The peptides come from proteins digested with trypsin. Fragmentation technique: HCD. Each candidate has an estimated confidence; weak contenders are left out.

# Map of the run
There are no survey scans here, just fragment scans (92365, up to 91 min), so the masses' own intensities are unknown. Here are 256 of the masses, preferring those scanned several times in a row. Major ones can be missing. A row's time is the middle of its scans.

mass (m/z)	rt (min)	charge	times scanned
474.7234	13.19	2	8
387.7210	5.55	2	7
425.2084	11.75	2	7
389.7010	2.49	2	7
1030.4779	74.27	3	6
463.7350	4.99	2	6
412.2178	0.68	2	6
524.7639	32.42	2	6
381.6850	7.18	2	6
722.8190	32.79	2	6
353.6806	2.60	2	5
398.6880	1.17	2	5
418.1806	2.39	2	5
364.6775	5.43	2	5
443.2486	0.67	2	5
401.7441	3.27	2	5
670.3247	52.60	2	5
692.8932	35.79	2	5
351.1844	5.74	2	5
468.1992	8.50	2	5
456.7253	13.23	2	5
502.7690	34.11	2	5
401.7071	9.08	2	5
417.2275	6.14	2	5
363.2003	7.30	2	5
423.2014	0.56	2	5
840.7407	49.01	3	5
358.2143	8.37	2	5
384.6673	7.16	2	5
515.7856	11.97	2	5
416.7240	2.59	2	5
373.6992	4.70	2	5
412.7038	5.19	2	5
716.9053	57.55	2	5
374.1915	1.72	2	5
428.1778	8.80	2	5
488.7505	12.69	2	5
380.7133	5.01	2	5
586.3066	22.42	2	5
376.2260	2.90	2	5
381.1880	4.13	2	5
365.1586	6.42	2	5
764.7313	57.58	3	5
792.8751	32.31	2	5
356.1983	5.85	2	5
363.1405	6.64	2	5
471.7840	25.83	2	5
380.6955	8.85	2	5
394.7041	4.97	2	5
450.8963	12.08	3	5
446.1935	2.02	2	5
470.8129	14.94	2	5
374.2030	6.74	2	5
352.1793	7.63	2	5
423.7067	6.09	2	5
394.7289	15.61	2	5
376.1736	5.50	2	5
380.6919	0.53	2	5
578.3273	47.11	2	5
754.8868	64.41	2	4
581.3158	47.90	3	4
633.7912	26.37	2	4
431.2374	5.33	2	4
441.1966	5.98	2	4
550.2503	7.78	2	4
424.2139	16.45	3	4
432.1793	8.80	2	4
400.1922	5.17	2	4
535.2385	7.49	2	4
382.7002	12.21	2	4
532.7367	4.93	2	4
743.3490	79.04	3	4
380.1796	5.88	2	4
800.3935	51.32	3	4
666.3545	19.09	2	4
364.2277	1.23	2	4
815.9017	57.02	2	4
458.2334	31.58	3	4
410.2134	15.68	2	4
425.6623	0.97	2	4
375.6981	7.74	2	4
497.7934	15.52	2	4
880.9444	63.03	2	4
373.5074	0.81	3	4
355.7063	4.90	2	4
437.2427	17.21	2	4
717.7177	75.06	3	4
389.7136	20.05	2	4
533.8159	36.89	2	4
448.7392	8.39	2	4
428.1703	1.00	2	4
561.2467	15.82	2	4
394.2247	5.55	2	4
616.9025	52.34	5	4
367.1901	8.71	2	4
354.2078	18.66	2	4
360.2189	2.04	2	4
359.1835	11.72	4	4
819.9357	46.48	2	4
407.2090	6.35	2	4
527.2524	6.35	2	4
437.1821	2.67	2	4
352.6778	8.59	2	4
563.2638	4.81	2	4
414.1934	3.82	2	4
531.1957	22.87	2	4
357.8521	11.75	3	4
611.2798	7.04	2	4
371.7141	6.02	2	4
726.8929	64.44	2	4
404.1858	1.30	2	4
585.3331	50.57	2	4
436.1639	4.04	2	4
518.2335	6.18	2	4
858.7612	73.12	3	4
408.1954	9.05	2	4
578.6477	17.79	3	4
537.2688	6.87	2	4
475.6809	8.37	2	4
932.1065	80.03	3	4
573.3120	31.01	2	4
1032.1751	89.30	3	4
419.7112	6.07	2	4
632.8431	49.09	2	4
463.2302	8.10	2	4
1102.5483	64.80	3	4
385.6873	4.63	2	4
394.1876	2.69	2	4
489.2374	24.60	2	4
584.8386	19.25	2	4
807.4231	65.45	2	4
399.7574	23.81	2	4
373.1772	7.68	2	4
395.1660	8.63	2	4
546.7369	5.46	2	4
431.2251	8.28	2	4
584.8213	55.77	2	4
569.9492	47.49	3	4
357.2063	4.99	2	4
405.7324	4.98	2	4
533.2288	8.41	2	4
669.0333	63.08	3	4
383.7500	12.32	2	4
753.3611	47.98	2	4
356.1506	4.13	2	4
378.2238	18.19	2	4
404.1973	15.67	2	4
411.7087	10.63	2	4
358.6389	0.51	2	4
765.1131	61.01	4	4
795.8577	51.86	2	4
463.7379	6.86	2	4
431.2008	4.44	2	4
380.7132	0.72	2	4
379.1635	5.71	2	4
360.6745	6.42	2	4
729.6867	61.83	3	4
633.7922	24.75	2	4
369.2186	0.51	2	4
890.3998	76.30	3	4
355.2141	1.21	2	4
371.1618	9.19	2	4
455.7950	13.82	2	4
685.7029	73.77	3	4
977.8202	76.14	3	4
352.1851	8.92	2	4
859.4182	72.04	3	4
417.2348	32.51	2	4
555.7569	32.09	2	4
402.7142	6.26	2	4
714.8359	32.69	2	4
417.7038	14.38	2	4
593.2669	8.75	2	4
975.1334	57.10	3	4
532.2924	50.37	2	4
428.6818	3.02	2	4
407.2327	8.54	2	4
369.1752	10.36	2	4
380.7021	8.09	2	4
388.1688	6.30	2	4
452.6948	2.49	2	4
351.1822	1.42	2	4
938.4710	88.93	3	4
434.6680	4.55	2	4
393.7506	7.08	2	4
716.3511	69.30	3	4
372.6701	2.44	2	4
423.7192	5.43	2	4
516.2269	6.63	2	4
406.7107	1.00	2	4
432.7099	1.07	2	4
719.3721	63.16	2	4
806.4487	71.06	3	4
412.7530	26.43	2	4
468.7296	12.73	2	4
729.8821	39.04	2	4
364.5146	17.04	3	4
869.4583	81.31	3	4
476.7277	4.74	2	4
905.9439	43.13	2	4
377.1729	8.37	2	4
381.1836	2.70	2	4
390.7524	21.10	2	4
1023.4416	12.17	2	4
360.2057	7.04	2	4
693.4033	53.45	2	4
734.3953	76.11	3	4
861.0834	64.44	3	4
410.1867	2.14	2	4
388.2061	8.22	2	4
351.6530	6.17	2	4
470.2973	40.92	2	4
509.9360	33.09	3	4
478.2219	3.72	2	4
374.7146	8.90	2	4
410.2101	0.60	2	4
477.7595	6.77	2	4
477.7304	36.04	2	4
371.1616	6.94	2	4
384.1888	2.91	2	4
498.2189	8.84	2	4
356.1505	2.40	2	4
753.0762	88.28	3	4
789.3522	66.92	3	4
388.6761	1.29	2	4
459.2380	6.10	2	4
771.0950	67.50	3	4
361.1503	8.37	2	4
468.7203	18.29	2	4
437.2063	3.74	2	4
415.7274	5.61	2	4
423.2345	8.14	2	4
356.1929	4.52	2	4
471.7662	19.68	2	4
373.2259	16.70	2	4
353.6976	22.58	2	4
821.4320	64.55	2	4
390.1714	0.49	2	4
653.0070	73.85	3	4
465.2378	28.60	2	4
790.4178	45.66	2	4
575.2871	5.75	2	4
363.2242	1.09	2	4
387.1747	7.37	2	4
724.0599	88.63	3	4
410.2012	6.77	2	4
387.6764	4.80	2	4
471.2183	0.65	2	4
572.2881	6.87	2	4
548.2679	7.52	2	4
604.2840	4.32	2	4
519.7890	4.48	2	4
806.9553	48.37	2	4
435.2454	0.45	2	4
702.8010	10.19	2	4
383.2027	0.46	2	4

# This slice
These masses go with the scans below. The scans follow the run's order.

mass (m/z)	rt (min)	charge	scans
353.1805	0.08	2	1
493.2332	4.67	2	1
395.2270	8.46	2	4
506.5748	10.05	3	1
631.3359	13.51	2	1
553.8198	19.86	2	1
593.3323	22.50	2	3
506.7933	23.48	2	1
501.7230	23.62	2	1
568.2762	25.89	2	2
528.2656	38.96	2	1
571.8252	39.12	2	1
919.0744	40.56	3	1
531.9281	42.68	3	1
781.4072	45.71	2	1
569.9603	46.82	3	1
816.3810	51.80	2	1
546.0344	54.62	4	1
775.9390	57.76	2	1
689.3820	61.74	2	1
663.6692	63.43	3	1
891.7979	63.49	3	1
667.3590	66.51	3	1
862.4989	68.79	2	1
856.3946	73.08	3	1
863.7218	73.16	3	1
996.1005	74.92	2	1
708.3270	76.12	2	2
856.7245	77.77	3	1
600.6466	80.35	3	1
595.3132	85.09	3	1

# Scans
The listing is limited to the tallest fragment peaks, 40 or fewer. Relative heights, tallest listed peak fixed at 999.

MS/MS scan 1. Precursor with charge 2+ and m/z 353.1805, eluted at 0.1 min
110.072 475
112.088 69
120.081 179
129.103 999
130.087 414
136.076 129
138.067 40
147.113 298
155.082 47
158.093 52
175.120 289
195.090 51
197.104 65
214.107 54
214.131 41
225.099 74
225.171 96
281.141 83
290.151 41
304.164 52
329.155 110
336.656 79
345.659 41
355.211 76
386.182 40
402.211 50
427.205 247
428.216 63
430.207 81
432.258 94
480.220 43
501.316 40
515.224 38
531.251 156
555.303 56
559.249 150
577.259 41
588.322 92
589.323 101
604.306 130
Peaks accounted for: -
Assignment: unidentified

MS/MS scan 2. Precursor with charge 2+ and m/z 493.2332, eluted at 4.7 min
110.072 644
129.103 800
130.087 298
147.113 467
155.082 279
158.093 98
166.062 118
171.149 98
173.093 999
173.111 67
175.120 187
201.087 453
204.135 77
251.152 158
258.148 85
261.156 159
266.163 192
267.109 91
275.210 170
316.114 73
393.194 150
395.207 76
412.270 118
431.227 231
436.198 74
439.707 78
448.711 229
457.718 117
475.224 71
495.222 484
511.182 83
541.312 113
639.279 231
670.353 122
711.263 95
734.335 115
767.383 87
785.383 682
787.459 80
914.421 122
Peaks accounted for:
147.113	y1 +K
275.210	y2 +K
412.270	y3 +H
541.312	y4 +E
670.353	y5 +E
785.383	y6 +D
393.194	y6^2
914.421	y7 +E
457.718	y7^2
201.087	b2 +AE
316.114	b3 +D
711.263	b6 +EEH
129.103	y1-H2O
130.087	y1-NH3
448.711	y7-H2O^2
173.093	a2
266.163	HK internal
267.109	EH internal
395.207	EHK internal
511.182	DEEH internal
110.072	imm. H
Assignment: AEDEEHKK, 0.99

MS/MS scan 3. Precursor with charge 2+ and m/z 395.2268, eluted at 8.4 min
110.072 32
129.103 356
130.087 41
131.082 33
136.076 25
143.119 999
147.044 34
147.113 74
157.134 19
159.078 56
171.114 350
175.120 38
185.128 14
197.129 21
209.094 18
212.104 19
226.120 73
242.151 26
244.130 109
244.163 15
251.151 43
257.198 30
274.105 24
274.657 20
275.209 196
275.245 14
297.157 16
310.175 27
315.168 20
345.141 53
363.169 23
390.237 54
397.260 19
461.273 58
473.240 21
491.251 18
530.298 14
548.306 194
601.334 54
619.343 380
Peaks accounted for:
147.113	y1 +K
275.209	y2 +K
390.237	y3 +D
461.273	y4 +A
548.306	y5 +S
274.657	y5^2
619.343	y6 +A
310.175	y6^2
171.114	b2 +GL
242.151	b3 +A
129.103	y1-H2O
130.087	y1-NH3
257.198	y2-H2O
530.298	y5-H2O
601.334	y6-H2O
143.119	a2
131.082	AS-CO internal
157.134	LA-CO internal
159.078	AS internal
185.128	LA internal
244.130	DK internal
274.105	SAD internal
315.168	ADK internal
345.141	ASAD internal
Assignment: GLASADKK, 0.99

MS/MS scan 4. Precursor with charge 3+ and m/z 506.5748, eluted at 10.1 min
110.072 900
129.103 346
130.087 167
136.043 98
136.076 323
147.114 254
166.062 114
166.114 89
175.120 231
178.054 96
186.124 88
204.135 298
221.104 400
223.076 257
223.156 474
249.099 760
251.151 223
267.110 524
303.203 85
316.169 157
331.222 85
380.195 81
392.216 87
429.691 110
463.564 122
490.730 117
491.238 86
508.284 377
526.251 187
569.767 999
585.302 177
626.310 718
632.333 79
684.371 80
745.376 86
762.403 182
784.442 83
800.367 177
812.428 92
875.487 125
Peaks accounted for:
175.120	y1 +R
331.222	y2 +R
166.114	y2^2
316.169	y5^2 +GNE
490.730	y8^2 +YGE
526.251	y9^2 +A
569.767	y10^2 +S
626.310	y11^2 +I
463.564	y12^3 +H
267.110	b2 +EH
380.195	b3 +I
800.367	y7-NH3
249.099	b2-H2O
223.156	HI-CO internal
251.151	HI internal
110.072	imm. H
136.076	imm. Y
Assignment: EHISAYGEGNERR, 0.99

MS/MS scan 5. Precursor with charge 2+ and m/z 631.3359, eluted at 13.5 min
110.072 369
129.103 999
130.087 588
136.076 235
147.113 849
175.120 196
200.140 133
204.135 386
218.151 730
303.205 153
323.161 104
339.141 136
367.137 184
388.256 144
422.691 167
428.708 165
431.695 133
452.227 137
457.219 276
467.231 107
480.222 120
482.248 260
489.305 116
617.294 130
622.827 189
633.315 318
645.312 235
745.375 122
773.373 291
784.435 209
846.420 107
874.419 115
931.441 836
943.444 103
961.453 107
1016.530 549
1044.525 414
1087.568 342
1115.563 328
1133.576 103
Peaks accounted for:
147.113	y1 +K
218.151	y2 +A
388.256	y4 +GL
489.305	y5 +T
482.248	b5
645.312	b6 +Y
323.161	b6^2
773.373	b7 +Q
874.419	b8 +T
931.441	b9 +G
1044.525	b10 +L
1115.563	b11 +A
129.103	y1-H2O
130.087	y1-NH3
200.140	y2-H2O
428.708	b8-H2O^2
457.219	b9-H2O^2
745.375	a7
846.420	a8
1016.530	a10
1087.568	a11
622.827	prec-NH3^2
136.076	imm. Y
Assignment: RGGPNYQTGLAK, 0.99

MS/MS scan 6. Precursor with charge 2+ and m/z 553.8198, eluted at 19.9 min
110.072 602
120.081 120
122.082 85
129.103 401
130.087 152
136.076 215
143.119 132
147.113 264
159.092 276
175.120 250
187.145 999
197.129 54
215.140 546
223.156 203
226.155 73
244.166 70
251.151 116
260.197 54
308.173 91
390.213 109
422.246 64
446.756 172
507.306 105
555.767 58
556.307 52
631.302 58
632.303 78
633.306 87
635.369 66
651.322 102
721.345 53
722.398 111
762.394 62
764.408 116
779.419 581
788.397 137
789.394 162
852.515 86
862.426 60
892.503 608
Peaks accounted for:
147.113	y1 +K
507.306	y4 +GFR
635.369	y5 +Q
722.398	y6 +S
779.419	y7 +G
390.213	y7^2
892.503	y8 +L
446.756	y8^2
215.140	b2 +TL
129.103	y1-H2O
130.087	y1-NH3
762.394	y7-NH3
197.129	b2-H2O
187.145	a2
120.081	imm. F
Assignment: TLLGSQGFRK, 0.99

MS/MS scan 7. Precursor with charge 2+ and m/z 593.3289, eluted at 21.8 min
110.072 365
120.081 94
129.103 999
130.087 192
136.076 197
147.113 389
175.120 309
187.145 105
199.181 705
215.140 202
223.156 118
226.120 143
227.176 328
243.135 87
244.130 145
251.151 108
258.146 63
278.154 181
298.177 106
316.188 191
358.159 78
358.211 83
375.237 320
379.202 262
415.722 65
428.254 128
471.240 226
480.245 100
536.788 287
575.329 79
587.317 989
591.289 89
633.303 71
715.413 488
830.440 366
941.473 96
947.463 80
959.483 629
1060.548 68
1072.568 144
Peaks accounted for:
175.120	y1 +R
375.237	y3 +LS
587.317	y5 +PD
715.413	y6 +K
358.211	y6^2
830.440	y7 +D
415.722	y7^2
959.483	y8 +E
480.245	y8^2
1072.568	y9 +L
536.788	y9^2
227.176	b2 +IL
941.473	y8-H2O
199.181	a2
215.140	LE-CO internal
243.135	LE internal
244.130	DK internal
358.159	LED internal
Assignment: ILEDKPDLSR, 0.99

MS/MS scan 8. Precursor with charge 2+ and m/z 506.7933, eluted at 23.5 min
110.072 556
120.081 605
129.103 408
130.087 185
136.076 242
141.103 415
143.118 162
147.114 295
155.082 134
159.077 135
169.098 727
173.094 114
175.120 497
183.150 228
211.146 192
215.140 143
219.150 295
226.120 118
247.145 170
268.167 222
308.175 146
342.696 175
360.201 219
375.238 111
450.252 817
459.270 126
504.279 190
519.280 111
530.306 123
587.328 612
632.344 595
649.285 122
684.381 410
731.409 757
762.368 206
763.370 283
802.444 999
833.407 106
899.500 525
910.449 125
Peaks accounted for:
175.120	y1 +R
375.238	y3 +TV
504.279	y4 +E
632.344	y5 +Q
731.409	y6 +V
802.444	y7 +A
899.500	y8 +P
450.252	y8^2
211.146	b2 +IP
183.150	a2
268.167	PAV internal
Assignment: IPAVQETVR, 0.99

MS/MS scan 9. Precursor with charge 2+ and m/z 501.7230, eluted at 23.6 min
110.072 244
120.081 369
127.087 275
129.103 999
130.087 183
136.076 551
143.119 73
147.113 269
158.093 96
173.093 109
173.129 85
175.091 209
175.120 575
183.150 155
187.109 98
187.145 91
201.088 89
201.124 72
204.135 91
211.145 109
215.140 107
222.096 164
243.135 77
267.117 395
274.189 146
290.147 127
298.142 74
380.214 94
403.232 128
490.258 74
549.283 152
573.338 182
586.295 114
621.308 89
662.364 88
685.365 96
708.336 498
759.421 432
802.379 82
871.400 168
Peaks accounted for:
175.120	y1 +R
274.189	y2 +V
403.232	y3 +E
490.258	y4 +S
621.308	y5 +M
708.336	y6 +S
871.400	y7 +Y
158.093	y1-NH3
267.117	a2
136.076	imm. Y
Assignment: MYSMSEVR, 0.99

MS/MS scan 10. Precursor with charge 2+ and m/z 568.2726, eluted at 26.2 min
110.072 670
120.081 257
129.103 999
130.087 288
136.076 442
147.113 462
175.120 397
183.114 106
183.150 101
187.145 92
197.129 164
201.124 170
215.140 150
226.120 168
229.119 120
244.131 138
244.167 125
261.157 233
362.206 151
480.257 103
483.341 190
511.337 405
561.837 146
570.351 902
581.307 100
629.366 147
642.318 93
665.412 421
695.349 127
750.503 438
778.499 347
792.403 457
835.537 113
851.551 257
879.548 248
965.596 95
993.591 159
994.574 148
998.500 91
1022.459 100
Peaks accounted for:
175.120	y1 +R
480.257	y4 +FGT
581.307	y5 +T
695.349	y6 +N
792.403	y7 +P
1022.459	y9 +DD
229.119	b2 +LD
201.124	a2
120.081	imm. F
Assignment: LDDPNTFGTR, 0.99

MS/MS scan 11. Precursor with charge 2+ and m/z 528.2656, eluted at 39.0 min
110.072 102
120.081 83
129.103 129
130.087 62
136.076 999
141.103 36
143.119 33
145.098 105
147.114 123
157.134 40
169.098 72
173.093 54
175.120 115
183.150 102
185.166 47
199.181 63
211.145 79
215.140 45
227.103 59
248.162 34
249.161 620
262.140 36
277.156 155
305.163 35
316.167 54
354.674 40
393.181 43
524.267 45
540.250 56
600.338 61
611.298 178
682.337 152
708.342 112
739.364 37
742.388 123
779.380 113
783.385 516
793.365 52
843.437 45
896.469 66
Peaks accounted for:
147.114	y1 +K
262.140	y2 +D
393.181	y3 +M
540.250	y4 +F
708.342	y6 +PA
354.674	y6^2
779.380	y7 +A
277.156	b2 +YI
129.103	y1-H2O
130.087	y1-NH3
249.161	a2
141.103	AP-CO internal
169.098	AP internal
316.167	PAF internal
120.081	imm. F
136.076	imm. Y
Assignment: YIAPAFMDK, 0.99

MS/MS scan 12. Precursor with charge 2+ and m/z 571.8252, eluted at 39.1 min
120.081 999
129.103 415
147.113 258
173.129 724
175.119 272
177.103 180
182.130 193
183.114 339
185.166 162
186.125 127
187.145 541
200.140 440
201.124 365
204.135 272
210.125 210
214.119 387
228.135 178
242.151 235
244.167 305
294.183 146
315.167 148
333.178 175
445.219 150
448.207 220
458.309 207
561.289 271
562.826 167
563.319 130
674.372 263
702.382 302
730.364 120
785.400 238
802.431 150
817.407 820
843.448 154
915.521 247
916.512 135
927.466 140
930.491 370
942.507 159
Peaks accounted for:
147.113	y1 +K
204.135	y2 +G
333.178	y3 +E
448.207	y4 +D
561.289	y5 +L
674.372	y6 +I
802.431	y7 +Q
915.521	y8 +I
228.135	b2 +QV
129.103	y1-H2O
186.125	y2-H2O
315.167	y3-H2O
785.400	y7-NH3
210.125	b2-H2O
200.140	a2
562.826	prec-H2O^2
563.319	prec-NH3^2
Assignment: QVIQILDEGK, 0.99

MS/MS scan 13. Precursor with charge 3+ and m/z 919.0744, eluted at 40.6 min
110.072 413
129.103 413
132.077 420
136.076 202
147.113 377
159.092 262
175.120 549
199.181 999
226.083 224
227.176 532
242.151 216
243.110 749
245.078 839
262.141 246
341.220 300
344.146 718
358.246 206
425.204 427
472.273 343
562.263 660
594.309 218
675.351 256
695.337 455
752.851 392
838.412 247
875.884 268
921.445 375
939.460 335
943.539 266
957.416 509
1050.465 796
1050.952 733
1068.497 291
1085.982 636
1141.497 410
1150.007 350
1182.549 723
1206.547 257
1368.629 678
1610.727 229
Peaks accounted for:
175.120	y1 +R
943.539	y7
472.273	y7^2
594.309	y9^2 +ED
695.337	y11^2 +SD
752.851	y12^2 +D
875.884	y14^2 +MD
957.416	y15^2 +Y
1050.465	y16^2 +W
1085.982	y17^2 +A
1150.007	y18^2 +Q
1206.547	y19^2 +I
245.078	b2 +ED
344.146	b3 +V
1141.497	y18-NH3^2
242.151	IQ internal
341.220	VIQ internal
110.072	imm. H
136.076	imm. Y
159.092	imm. W
Assignment: EDVIQAWYMDDSDEDQRLPHHR, 0.99

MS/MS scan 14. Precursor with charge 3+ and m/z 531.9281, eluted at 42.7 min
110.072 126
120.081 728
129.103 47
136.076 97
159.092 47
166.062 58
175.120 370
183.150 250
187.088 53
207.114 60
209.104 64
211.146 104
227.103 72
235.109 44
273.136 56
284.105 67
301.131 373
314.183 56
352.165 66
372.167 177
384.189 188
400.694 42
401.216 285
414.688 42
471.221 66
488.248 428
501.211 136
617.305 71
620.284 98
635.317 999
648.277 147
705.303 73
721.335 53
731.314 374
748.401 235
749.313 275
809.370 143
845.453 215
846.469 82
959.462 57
Peaks accounted for:
175.120	y1 +R
401.216	y3 +PE
488.248	y4 +S
635.317	y5 +F
748.401	y6 +L
845.453	y7 +P
301.131	b2 +YH
372.167	b3 +A
501.211	b4 +E
648.277	b5 +F
959.462	b8 +TPL
384.189	y3-NH3
471.221	y4-NH3
617.305	y5-H2O
731.314	b6-H2O
414.688	b7-H2O^2
273.136	a2
620.284	a5
183.150	PL-CO internal
207.114	FS-CO internal
209.104	HA internal
211.146	PL internal
227.103	PE internal
235.109	FS internal
110.072	imm. H
120.081	imm. F
136.076	imm. Y
Assignment: YHAEFTPLFSPER, 0.99

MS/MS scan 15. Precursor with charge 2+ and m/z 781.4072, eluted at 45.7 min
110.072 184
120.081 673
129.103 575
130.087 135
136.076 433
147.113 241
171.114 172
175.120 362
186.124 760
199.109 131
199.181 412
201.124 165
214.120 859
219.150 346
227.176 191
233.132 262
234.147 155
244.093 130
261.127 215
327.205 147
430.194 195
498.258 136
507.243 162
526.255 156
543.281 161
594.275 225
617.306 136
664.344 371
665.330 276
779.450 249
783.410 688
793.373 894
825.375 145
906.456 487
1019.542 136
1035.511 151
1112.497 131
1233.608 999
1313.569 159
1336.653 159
Peaks accounted for:
147.113	y1 +K
234.147	y2 +S
507.243	y5 +TGD
594.275	y6 +S
793.373	y9 +GAA
906.456	y10 +I
1019.542	y11 +L
227.176	b2 +LL
543.281	b5 +DSN
129.103	y1-H2O
130.087	y1-NH3
526.255	b5-NH3
199.181	a2
430.194	LDSN internal
Assignment: LLDSNLIGAASTGDSK, 0.99

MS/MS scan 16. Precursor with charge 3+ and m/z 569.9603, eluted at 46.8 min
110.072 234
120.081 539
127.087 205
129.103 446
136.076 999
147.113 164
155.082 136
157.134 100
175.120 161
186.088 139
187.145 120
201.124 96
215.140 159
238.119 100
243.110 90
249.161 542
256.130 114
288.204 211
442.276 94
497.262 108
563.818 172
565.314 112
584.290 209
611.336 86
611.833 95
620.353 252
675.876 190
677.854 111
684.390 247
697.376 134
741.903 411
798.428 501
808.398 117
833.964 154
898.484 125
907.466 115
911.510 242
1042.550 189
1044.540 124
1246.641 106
Peaks accounted for:
175.120	y1 +R
497.262	y4 +HAN
584.290	y5 +S
697.376	y6 +L
798.428	y7 +T
911.510	y8 +I
1042.550	y9 +M
1246.641	y11 +GF
249.161	a2
186.088	GQ internal
187.145	IT-CO internal
201.124	LS internal
215.140	IT internal
243.110	GQG internal
110.072	imm. H
120.081	imm. F
136.076	imm. Y
Assignment: YIGQGFMITLSHANR, 0.99

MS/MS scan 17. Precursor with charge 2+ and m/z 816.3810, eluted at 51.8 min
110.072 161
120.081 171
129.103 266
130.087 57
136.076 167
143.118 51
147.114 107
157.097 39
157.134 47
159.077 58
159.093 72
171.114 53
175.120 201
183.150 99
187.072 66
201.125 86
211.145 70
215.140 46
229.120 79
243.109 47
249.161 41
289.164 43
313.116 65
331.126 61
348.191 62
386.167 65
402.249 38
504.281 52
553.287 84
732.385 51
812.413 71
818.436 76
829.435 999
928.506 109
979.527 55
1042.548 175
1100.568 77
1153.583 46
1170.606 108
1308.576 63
Peaks accounted for:
175.120	y1 +R
289.164	y2 +N
402.249	y3 +L
732.385	y6 +SGW
829.435	y7 +P
928.506	y8 +V
1042.548	y9 +N
1170.606	y10 +Q
187.072	b2 +DA
331.126	b4 +SG
812.413	y7-NH3
1153.583	y10-NH3
313.116	b4-H2O
159.077	a2
243.109	QN internal
159.093	imm. W
Assignment: DASGMQNVPSGWLNR, 0.99

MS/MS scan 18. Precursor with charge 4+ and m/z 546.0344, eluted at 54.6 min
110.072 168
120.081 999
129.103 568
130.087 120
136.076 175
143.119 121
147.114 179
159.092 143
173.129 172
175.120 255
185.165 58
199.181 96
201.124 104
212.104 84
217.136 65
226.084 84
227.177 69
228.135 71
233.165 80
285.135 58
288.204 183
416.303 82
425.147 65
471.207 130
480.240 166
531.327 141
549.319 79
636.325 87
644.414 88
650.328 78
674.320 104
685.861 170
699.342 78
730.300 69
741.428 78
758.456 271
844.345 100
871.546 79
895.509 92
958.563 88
Peaks accounted for:
175.120	y1 +R
416.303	y3 +LK
531.327	y4 +D
644.414	y5 +L
758.456	y6 +N
871.546	y7 +I
958.563	y8 +S
741.428	y6-NH3
226.084	b2-H2O
120.081	imm. F
Assignment: ENFDFRPGM[Oxidation]ISINLDLKR, 0.90

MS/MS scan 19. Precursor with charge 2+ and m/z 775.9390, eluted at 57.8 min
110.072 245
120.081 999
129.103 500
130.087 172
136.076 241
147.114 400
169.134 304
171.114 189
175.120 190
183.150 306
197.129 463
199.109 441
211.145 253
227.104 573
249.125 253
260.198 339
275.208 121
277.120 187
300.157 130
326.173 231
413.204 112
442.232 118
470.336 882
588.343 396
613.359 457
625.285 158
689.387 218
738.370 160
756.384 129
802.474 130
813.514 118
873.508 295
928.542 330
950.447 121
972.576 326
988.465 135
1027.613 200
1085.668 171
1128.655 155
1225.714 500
Peaks accounted for:
147.114	y1 +K
260.198	y2 +L
470.336	y4 +PI
813.514	y7 +ETI
928.542	y8 +D
1027.613	y9 +V
1128.655	y10 +T
1225.714	y11 +P
613.359	y11^2
197.129	b2 +VP
326.173	b3 +E
738.370	b7
129.103	y1-H2O
130.087	y1-NH3
950.447	b9-H2O
169.134	a2
171.114	PT-CO internal
183.150	IP-CO internal
199.109	PT internal
211.145	IP internal
227.104	PE internal
413.204	PTVD internal
Assignment: VPEPTVDETIPILK, 0.75; something else, 0.25

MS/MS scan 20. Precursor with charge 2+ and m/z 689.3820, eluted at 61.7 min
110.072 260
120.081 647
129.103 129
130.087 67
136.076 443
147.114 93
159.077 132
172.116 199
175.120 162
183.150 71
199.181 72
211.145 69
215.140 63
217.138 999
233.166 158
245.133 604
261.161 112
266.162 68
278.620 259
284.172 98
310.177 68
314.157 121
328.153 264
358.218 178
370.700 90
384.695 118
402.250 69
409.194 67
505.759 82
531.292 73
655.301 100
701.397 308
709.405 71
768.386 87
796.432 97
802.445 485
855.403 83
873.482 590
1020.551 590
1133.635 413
Peaks accounted for:
175.120	y1 +R
402.250	y3 +NI
531.292	y4 +E
701.397	y6 +GI
802.445	y7 +T
873.482	y8 +A
1020.551	y9 +F
1133.635	y10 +L
245.133	b2 +MI
358.218	b3 +L
217.138	a2
159.077	TG internal
233.166	LF-CO internal
261.161	LF internal
120.081	imm. F
Assignment: MILFATGIENIR, 0.85; MILFATGLENIR, 0.15

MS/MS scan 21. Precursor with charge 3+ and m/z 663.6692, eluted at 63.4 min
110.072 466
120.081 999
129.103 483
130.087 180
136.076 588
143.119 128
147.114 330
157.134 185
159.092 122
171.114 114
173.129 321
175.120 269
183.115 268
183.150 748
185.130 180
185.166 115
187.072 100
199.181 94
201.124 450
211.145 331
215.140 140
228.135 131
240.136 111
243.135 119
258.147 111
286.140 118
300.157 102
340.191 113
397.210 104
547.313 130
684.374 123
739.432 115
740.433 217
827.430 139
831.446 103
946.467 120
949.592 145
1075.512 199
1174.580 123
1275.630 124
Peaks accounted for:
147.114	y1 +K
547.313	y5
684.374	y6 +H
831.446	y7 +F
946.467	y8 +D
1075.512	y9 +E
1174.580	y10 +V
1275.630	y11 +T
211.145	b2 +PL
340.191	b3 +E
397.210	b4 +G
129.103	y1-H2O
130.087	y1-NH3
258.147	y2-H2O
183.150	a2
143.119	VA-CO internal
157.134	AL-CO internal
171.114	VA internal
173.129	TV-CO internal
183.115	TV-H2O internal
185.130	AL internal
187.072	EG internal
201.124	TV internal
215.140	LE-CO internal
228.135	GVA internal
243.135	LE internal
286.140	EGV internal
300.157	LEG internal
110.072	imm. H
120.081	imm. F
Assignment: PLEGVAFTVEDFHSALEK, 0.99

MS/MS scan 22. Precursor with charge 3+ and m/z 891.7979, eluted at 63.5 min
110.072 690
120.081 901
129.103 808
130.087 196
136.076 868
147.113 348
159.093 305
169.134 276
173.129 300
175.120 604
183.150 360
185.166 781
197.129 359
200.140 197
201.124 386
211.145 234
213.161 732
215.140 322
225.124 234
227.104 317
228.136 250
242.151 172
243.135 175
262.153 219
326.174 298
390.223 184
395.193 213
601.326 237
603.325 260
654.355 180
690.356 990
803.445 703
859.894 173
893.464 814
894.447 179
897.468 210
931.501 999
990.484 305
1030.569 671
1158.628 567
Peaks accounted for:
175.120	y1 +R
262.153	y2 +S
603.325	y5 +NVQ
690.356	y6 +S
803.445	y7 +I
931.501	y8 +Q
1030.569	y9 +V
1158.628	y10 +Q
213.161	b2 +VI
601.326	b6
990.484	b9 +PEY
185.166	a2
169.134	PV-CO internal
173.129	SI-CO internal
197.129	PV internal
200.140	QV-CO internal
201.124	SI internal
227.104	PE internal
228.136	QV internal
242.151	IQ internal
326.174	PVE internal
136.076	imm. Y
Assignment: VIVDSSPEYPVESIQVQISNVQSR, 0.90

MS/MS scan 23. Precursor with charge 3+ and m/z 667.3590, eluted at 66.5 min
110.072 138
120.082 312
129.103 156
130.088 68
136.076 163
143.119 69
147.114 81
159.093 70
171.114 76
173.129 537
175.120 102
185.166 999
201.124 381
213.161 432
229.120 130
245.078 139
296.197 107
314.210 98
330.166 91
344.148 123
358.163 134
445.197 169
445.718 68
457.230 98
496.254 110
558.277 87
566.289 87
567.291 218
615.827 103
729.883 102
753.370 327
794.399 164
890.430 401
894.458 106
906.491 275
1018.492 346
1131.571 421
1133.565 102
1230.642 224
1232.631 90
Peaks accounted for:
175.120	y1 +R
496.254	y4 +TYG
567.291	y5 +A
753.370	y6 +W
890.430	y7 +H
445.718	y7^2
1018.492	y8 +Q
1131.571	y9 +L
566.289	y9^2
1230.642	y10 +V
615.827	y10^2
729.883	y12^2 +DI
794.399	y13^2 +E
894.458	y15^2 +TV
213.161	b2 +LV
314.210	b3 +T
296.197	b3-H2O
185.166	a2
173.129	VT-CO internal
201.124	VT internal
229.120	VE internal
245.078	ED internal
330.166	TVE internal
344.148	VED internal
358.163	EDI internal
445.197	TVED internal
457.230	VEDI internal
110.072	imm. H
136.076	imm. Y
159.093	imm. W
Assignment: LVTVEDIVLQHWATYGR, 0.99

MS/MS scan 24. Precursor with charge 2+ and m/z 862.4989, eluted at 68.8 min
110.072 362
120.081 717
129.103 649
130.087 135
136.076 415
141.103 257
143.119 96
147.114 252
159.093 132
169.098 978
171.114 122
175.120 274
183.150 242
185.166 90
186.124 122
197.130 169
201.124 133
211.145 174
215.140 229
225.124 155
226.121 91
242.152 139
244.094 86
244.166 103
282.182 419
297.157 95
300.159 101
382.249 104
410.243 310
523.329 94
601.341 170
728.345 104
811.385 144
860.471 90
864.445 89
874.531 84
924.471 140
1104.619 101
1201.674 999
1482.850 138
Peaks accounted for:
147.114	y1 +K
874.531	y8
1104.619	y10 +TE
1201.674	y11 +P
601.341	y11^2
1482.850	y14 +PAL
242.152	b3 +GAI
410.243	b5 +PA
523.329	b6 +L
129.103	y1-H2O
130.087	y1-NH3
382.249	a5
282.182	AIP internal
Assignment: GAIPALPTESEALTLLK, 0.90

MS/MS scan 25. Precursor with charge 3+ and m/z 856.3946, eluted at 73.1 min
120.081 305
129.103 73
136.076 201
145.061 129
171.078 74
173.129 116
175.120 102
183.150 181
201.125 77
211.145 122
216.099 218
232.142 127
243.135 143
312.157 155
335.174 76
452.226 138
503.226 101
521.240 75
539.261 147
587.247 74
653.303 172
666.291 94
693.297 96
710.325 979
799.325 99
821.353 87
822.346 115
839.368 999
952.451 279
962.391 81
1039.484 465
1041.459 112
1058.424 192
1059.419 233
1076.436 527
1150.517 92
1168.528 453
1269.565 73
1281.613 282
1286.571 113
Peaks accounted for:
175.120	y1 +R
232.142	y2 +G
452.226	y4 +GY
539.261	y5 +S
653.303	y6 +N
710.325	y7 +G
839.368	y8 +E
952.451	y9 +L
1039.484	y10 +S
1168.528	y11 +E
1281.613	y12 +L
145.061	b2 +SG
216.099	b3 +A
521.240	b6 +FGT
799.325	b8 +YD
962.391	b9 +Y
1076.436	b10 +N
1286.571	b12 +PL
693.297	y7-NH3
821.353	y8-H2O
822.346	y8-NH3
1150.517	y11-H2O
503.226	b6-H2O
666.291	b7-H2O
1058.424	b10-H2O
1059.419	b10-NH3
173.129	SL-CO internal
183.150	PL-CO internal
201.125	SL internal
211.145	PL internal
243.135	LE internal
120.081	imm. F
136.076	imm. Y
Assignment: SGAFGTYDYNPLLESLEGNSGYGR, 0.99

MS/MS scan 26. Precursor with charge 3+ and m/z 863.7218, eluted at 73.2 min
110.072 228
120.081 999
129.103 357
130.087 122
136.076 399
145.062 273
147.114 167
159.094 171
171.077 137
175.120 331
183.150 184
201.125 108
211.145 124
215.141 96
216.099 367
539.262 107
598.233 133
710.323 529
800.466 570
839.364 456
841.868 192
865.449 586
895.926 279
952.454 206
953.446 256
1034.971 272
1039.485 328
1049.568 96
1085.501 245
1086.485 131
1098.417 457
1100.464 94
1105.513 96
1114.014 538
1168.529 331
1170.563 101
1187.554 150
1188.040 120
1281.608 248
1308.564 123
Relative to scan 25, the neutral mass is about 21.98 Da heavier. Shared peaks include scan 25's y1, y5, y7, y8, y9, y10, y11 and y12. Shifted by that mass: that scan's b10 to 1098.417, b12 to 1308.564.
Peaks accounted for:
175.120	y1 +R
539.262	y5
710.323	y7 +GN
839.364	y8 +E
952.454	y9 +L
1039.485	y10 +S
1168.529	y11 +E
1281.608	y12 +L
953.446	y17^2
1034.971	y18^2 +Y
1085.501	y19^2 +T
1114.014	y20^2 +G
1187.554	y21^2 +F
145.062	b2 +SG
216.099	b3 +A
1098.417	b10
1308.564	b12 +PL
183.150	PL-CO internal
201.125	SL internal
211.145	PL internal
120.081	imm. F
136.076	imm. Y
Assignment: SGAFGTYDYNPLLESLEGNSGYGR with a sodium ion in place of a proton (+21.982 Da) (unlocalised), 0.90

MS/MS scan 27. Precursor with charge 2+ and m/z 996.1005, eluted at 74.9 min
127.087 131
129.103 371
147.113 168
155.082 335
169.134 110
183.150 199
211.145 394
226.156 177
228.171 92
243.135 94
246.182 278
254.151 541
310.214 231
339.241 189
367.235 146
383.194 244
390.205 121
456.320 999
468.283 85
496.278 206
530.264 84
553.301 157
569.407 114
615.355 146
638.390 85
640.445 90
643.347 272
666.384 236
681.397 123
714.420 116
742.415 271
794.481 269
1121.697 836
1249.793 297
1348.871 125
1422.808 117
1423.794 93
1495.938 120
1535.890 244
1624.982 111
Peaks accounted for:
147.113	y1 +K
246.182	y2 +V
456.320	y4 +PL
569.407	y5 +L
640.445	y6 +A
1121.697	y11
1249.793	y12 +K
1348.871	y13 +V
1495.938	y14 +F
1624.982	y15 +E
155.082	b2 +GP
254.151	b3 +V
367.235	b4 +I
496.278	b5 +E
643.347	b6 +F
742.415	b7 +V
1422.808	b14
1535.890	b15 +L
129.103	y1-H2O
228.171	y2-H2O
127.087	a2
226.156	a3
339.241	a4
468.283	a5
615.355	a6
714.420	a7
183.150	LP-CO internal
211.145	LP internal
243.135	IE internal
310.214	PVI internal
383.194	PGID internal
390.205	IEF internal
553.301	PGIDVA internal
Assignment: GPVIEFVKPGIDVALPLVK, 0.99

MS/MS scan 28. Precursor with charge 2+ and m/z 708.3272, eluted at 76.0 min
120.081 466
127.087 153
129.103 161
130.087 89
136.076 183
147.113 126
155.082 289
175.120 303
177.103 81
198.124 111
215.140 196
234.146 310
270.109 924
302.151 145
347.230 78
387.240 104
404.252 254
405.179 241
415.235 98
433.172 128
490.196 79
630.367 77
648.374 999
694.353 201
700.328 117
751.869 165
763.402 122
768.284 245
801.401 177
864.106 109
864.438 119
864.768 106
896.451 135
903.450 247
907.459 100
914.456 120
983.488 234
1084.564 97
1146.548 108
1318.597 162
Peaks accounted for:
147.113	y1 +K
234.146	y2 +S
347.230	y3 +L
404.252	y4 +G
648.374	y6 +PF
763.402	y7 +D
983.488	y9 +GY
1146.548	y10 +Y
1318.597	y12 +GD
155.082	b2 +PG
270.109	b3 +D
433.172	b4 +Y
490.196	b5 +G
768.284	b7 +YD
129.103	y1-H2O
130.087	y1-NH3
630.367	y6-H2O
127.087	a2
405.179	a4
302.151	PFG internal
415.235	PFGL internal
120.081	imm. F
136.076	imm. Y
Assignment: PGDYGYDPFGLSK, 0.99

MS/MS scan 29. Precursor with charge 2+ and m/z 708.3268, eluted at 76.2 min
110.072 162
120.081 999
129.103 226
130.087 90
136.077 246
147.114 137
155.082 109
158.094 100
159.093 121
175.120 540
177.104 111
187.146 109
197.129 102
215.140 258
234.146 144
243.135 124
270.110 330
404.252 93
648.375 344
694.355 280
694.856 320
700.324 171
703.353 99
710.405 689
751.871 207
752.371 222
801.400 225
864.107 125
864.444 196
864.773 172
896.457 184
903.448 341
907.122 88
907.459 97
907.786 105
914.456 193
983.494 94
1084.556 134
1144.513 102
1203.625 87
Same precursor as scan 28 and at about the same time. The peaks in common include that scan's b2, b3, y1, y2, y4, y6 and y9.
Peaks accounted for:
147.114	y1 +K
234.146	y2 +S
404.252	y4 +GL
648.375	y6 +PF
983.494	y9 +GYD
155.082	b2 +PG
270.110	b3 +D
129.103	y1-H2O
130.087	y1-NH3
120.081	imm. F
136.077	imm. Y
Assignment: PGDYGYDPFGLSK, 0.99

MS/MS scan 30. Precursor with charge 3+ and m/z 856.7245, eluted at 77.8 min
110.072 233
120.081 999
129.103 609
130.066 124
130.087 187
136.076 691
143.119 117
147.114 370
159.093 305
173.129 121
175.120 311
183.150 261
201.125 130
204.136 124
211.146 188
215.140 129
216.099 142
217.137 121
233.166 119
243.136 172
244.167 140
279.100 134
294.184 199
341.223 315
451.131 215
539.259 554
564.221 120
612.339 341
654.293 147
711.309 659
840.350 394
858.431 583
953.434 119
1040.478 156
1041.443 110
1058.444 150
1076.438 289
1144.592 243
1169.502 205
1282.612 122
Compared with scan 25, this peptide measures about 0.99 Da heavier. The peaks in common include that scan's b3, b10, y1 and y5. Moved by the same mass: scan 25's y6 to 654.293, y7 to 711.309, y8 to 840.350, y9 to 953.434, y10 to 1040.478.
Peaks accounted for:
175.120	y1 +R
539.259	y5
654.293	y6 +N[Deamidated]
711.309	y7 +G
840.350	y8 +E
953.434	y9 +L
1040.478	y10 +S
1169.502	y11 +E
1282.612	y12 +L
216.099	b3 +SGA
1076.438	b10
1058.444	b10-H2O
173.129	SL-CO internal
183.150	PL-CO internal
201.125	SL internal
211.146	PL internal
215.140	LE-CO internal
243.136	LE internal
279.100	YD internal
120.081	imm. F
136.076	imm. Y
Assignment: SGAFGTYDYNPLLESLEGN[Deamidated]SGYGR, 0.90

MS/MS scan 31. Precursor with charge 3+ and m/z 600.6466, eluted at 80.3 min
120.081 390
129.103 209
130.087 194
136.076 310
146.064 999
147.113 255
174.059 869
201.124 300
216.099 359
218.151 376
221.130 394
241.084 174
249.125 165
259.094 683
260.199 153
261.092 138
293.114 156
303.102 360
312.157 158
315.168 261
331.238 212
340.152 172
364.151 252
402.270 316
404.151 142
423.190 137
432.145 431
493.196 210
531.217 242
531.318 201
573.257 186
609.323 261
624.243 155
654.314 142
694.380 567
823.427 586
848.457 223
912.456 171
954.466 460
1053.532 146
Peaks accounted for:
147.113	y1 +K
260.199	y2 +L
609.323	y5 +FSD
912.456	y8 +GM[Oxidation]V
249.125	b2 +TF
129.103	y1-H2O
130.087	y1-NH3
848.457	y8-CH4SO
221.130	a2
120.081	imm. F
Assignment: TFTPTQVLGM[Oxidation]VFSDLK, 0.90

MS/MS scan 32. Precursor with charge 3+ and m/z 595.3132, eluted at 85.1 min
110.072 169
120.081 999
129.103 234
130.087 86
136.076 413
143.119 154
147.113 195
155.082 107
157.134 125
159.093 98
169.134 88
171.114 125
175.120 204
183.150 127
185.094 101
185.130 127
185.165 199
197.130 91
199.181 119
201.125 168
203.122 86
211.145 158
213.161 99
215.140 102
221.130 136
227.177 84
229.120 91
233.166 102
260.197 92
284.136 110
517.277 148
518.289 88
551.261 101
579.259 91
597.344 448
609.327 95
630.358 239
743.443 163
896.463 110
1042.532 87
Compared with scan 31, this peptide measures about 16.00 Da lighter. The peaks in common include scan 31's y1, y2 and y5. Shifted by that mass: scan 31's y8 to 896.463.
Peaks accounted for:
147.113	y1 +K
260.197	y2 +L
609.327	y5 +FSD
896.463	y8 +GMV
129.103	y1-H2O
130.087	y1-NH3
221.130	a2
120.081	imm. F
Assignment: TFTPTQVLGMVFSDLK, 0.90

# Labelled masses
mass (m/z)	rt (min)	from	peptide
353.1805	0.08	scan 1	unlabelled
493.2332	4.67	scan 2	AEDEEHKK
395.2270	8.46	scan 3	GLASADKK
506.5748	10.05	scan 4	EHISAYGEGNERR
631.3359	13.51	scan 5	RGGPNYQTGLAK
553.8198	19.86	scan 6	TLLGSQGFRK
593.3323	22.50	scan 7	ILEDKPDLSR
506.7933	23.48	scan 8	IPAVQETVR
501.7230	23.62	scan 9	MYSMSEVR
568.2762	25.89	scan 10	LDDPNTFGTR
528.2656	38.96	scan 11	YIAPAFMDK
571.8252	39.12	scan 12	QVIQILDEGK
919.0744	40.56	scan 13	EDVIQAWYMDDSDEDQRLPHHR
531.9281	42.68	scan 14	YHAEFTPLFSPER
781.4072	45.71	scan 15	LLDSNLIGAASTGDSK
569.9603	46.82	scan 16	YIGQGFMITLSHANR
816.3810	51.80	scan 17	DASGMQNVPSGWLNR
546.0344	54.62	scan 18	ENFDFRPGM[Oxidation]ISINLDLKR
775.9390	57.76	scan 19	VPEPTVDETIPILK (uncertain)
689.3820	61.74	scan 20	MILFATGIENIR
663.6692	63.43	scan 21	PLEGVAFTVEDFHSALEK
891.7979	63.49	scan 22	VIVDSSPEYPVESIQVQISNVQSR
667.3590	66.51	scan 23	LVTVEDIVLQHWATYGR
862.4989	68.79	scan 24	GAIPALPTESEALTLLK
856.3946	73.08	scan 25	SGAFGTYDYNPLLESLEGNSGYGR
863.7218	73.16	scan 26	SGAFGTYDYNPLLESLEGNSGYGR + a sodium ion in place of a proton (+21.982 Da) (site open)
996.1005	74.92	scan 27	GPVIEFVKPGIDVALPLVK
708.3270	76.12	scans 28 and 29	PGDYGYDPFGLSK
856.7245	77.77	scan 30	SGAFGTYDYNPLLESLEGN[Deamidated]SGYGR
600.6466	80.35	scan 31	TFTPTQVLGM[Oxidation]VFSDLK
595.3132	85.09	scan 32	TFTPTQVLGMVFSDLK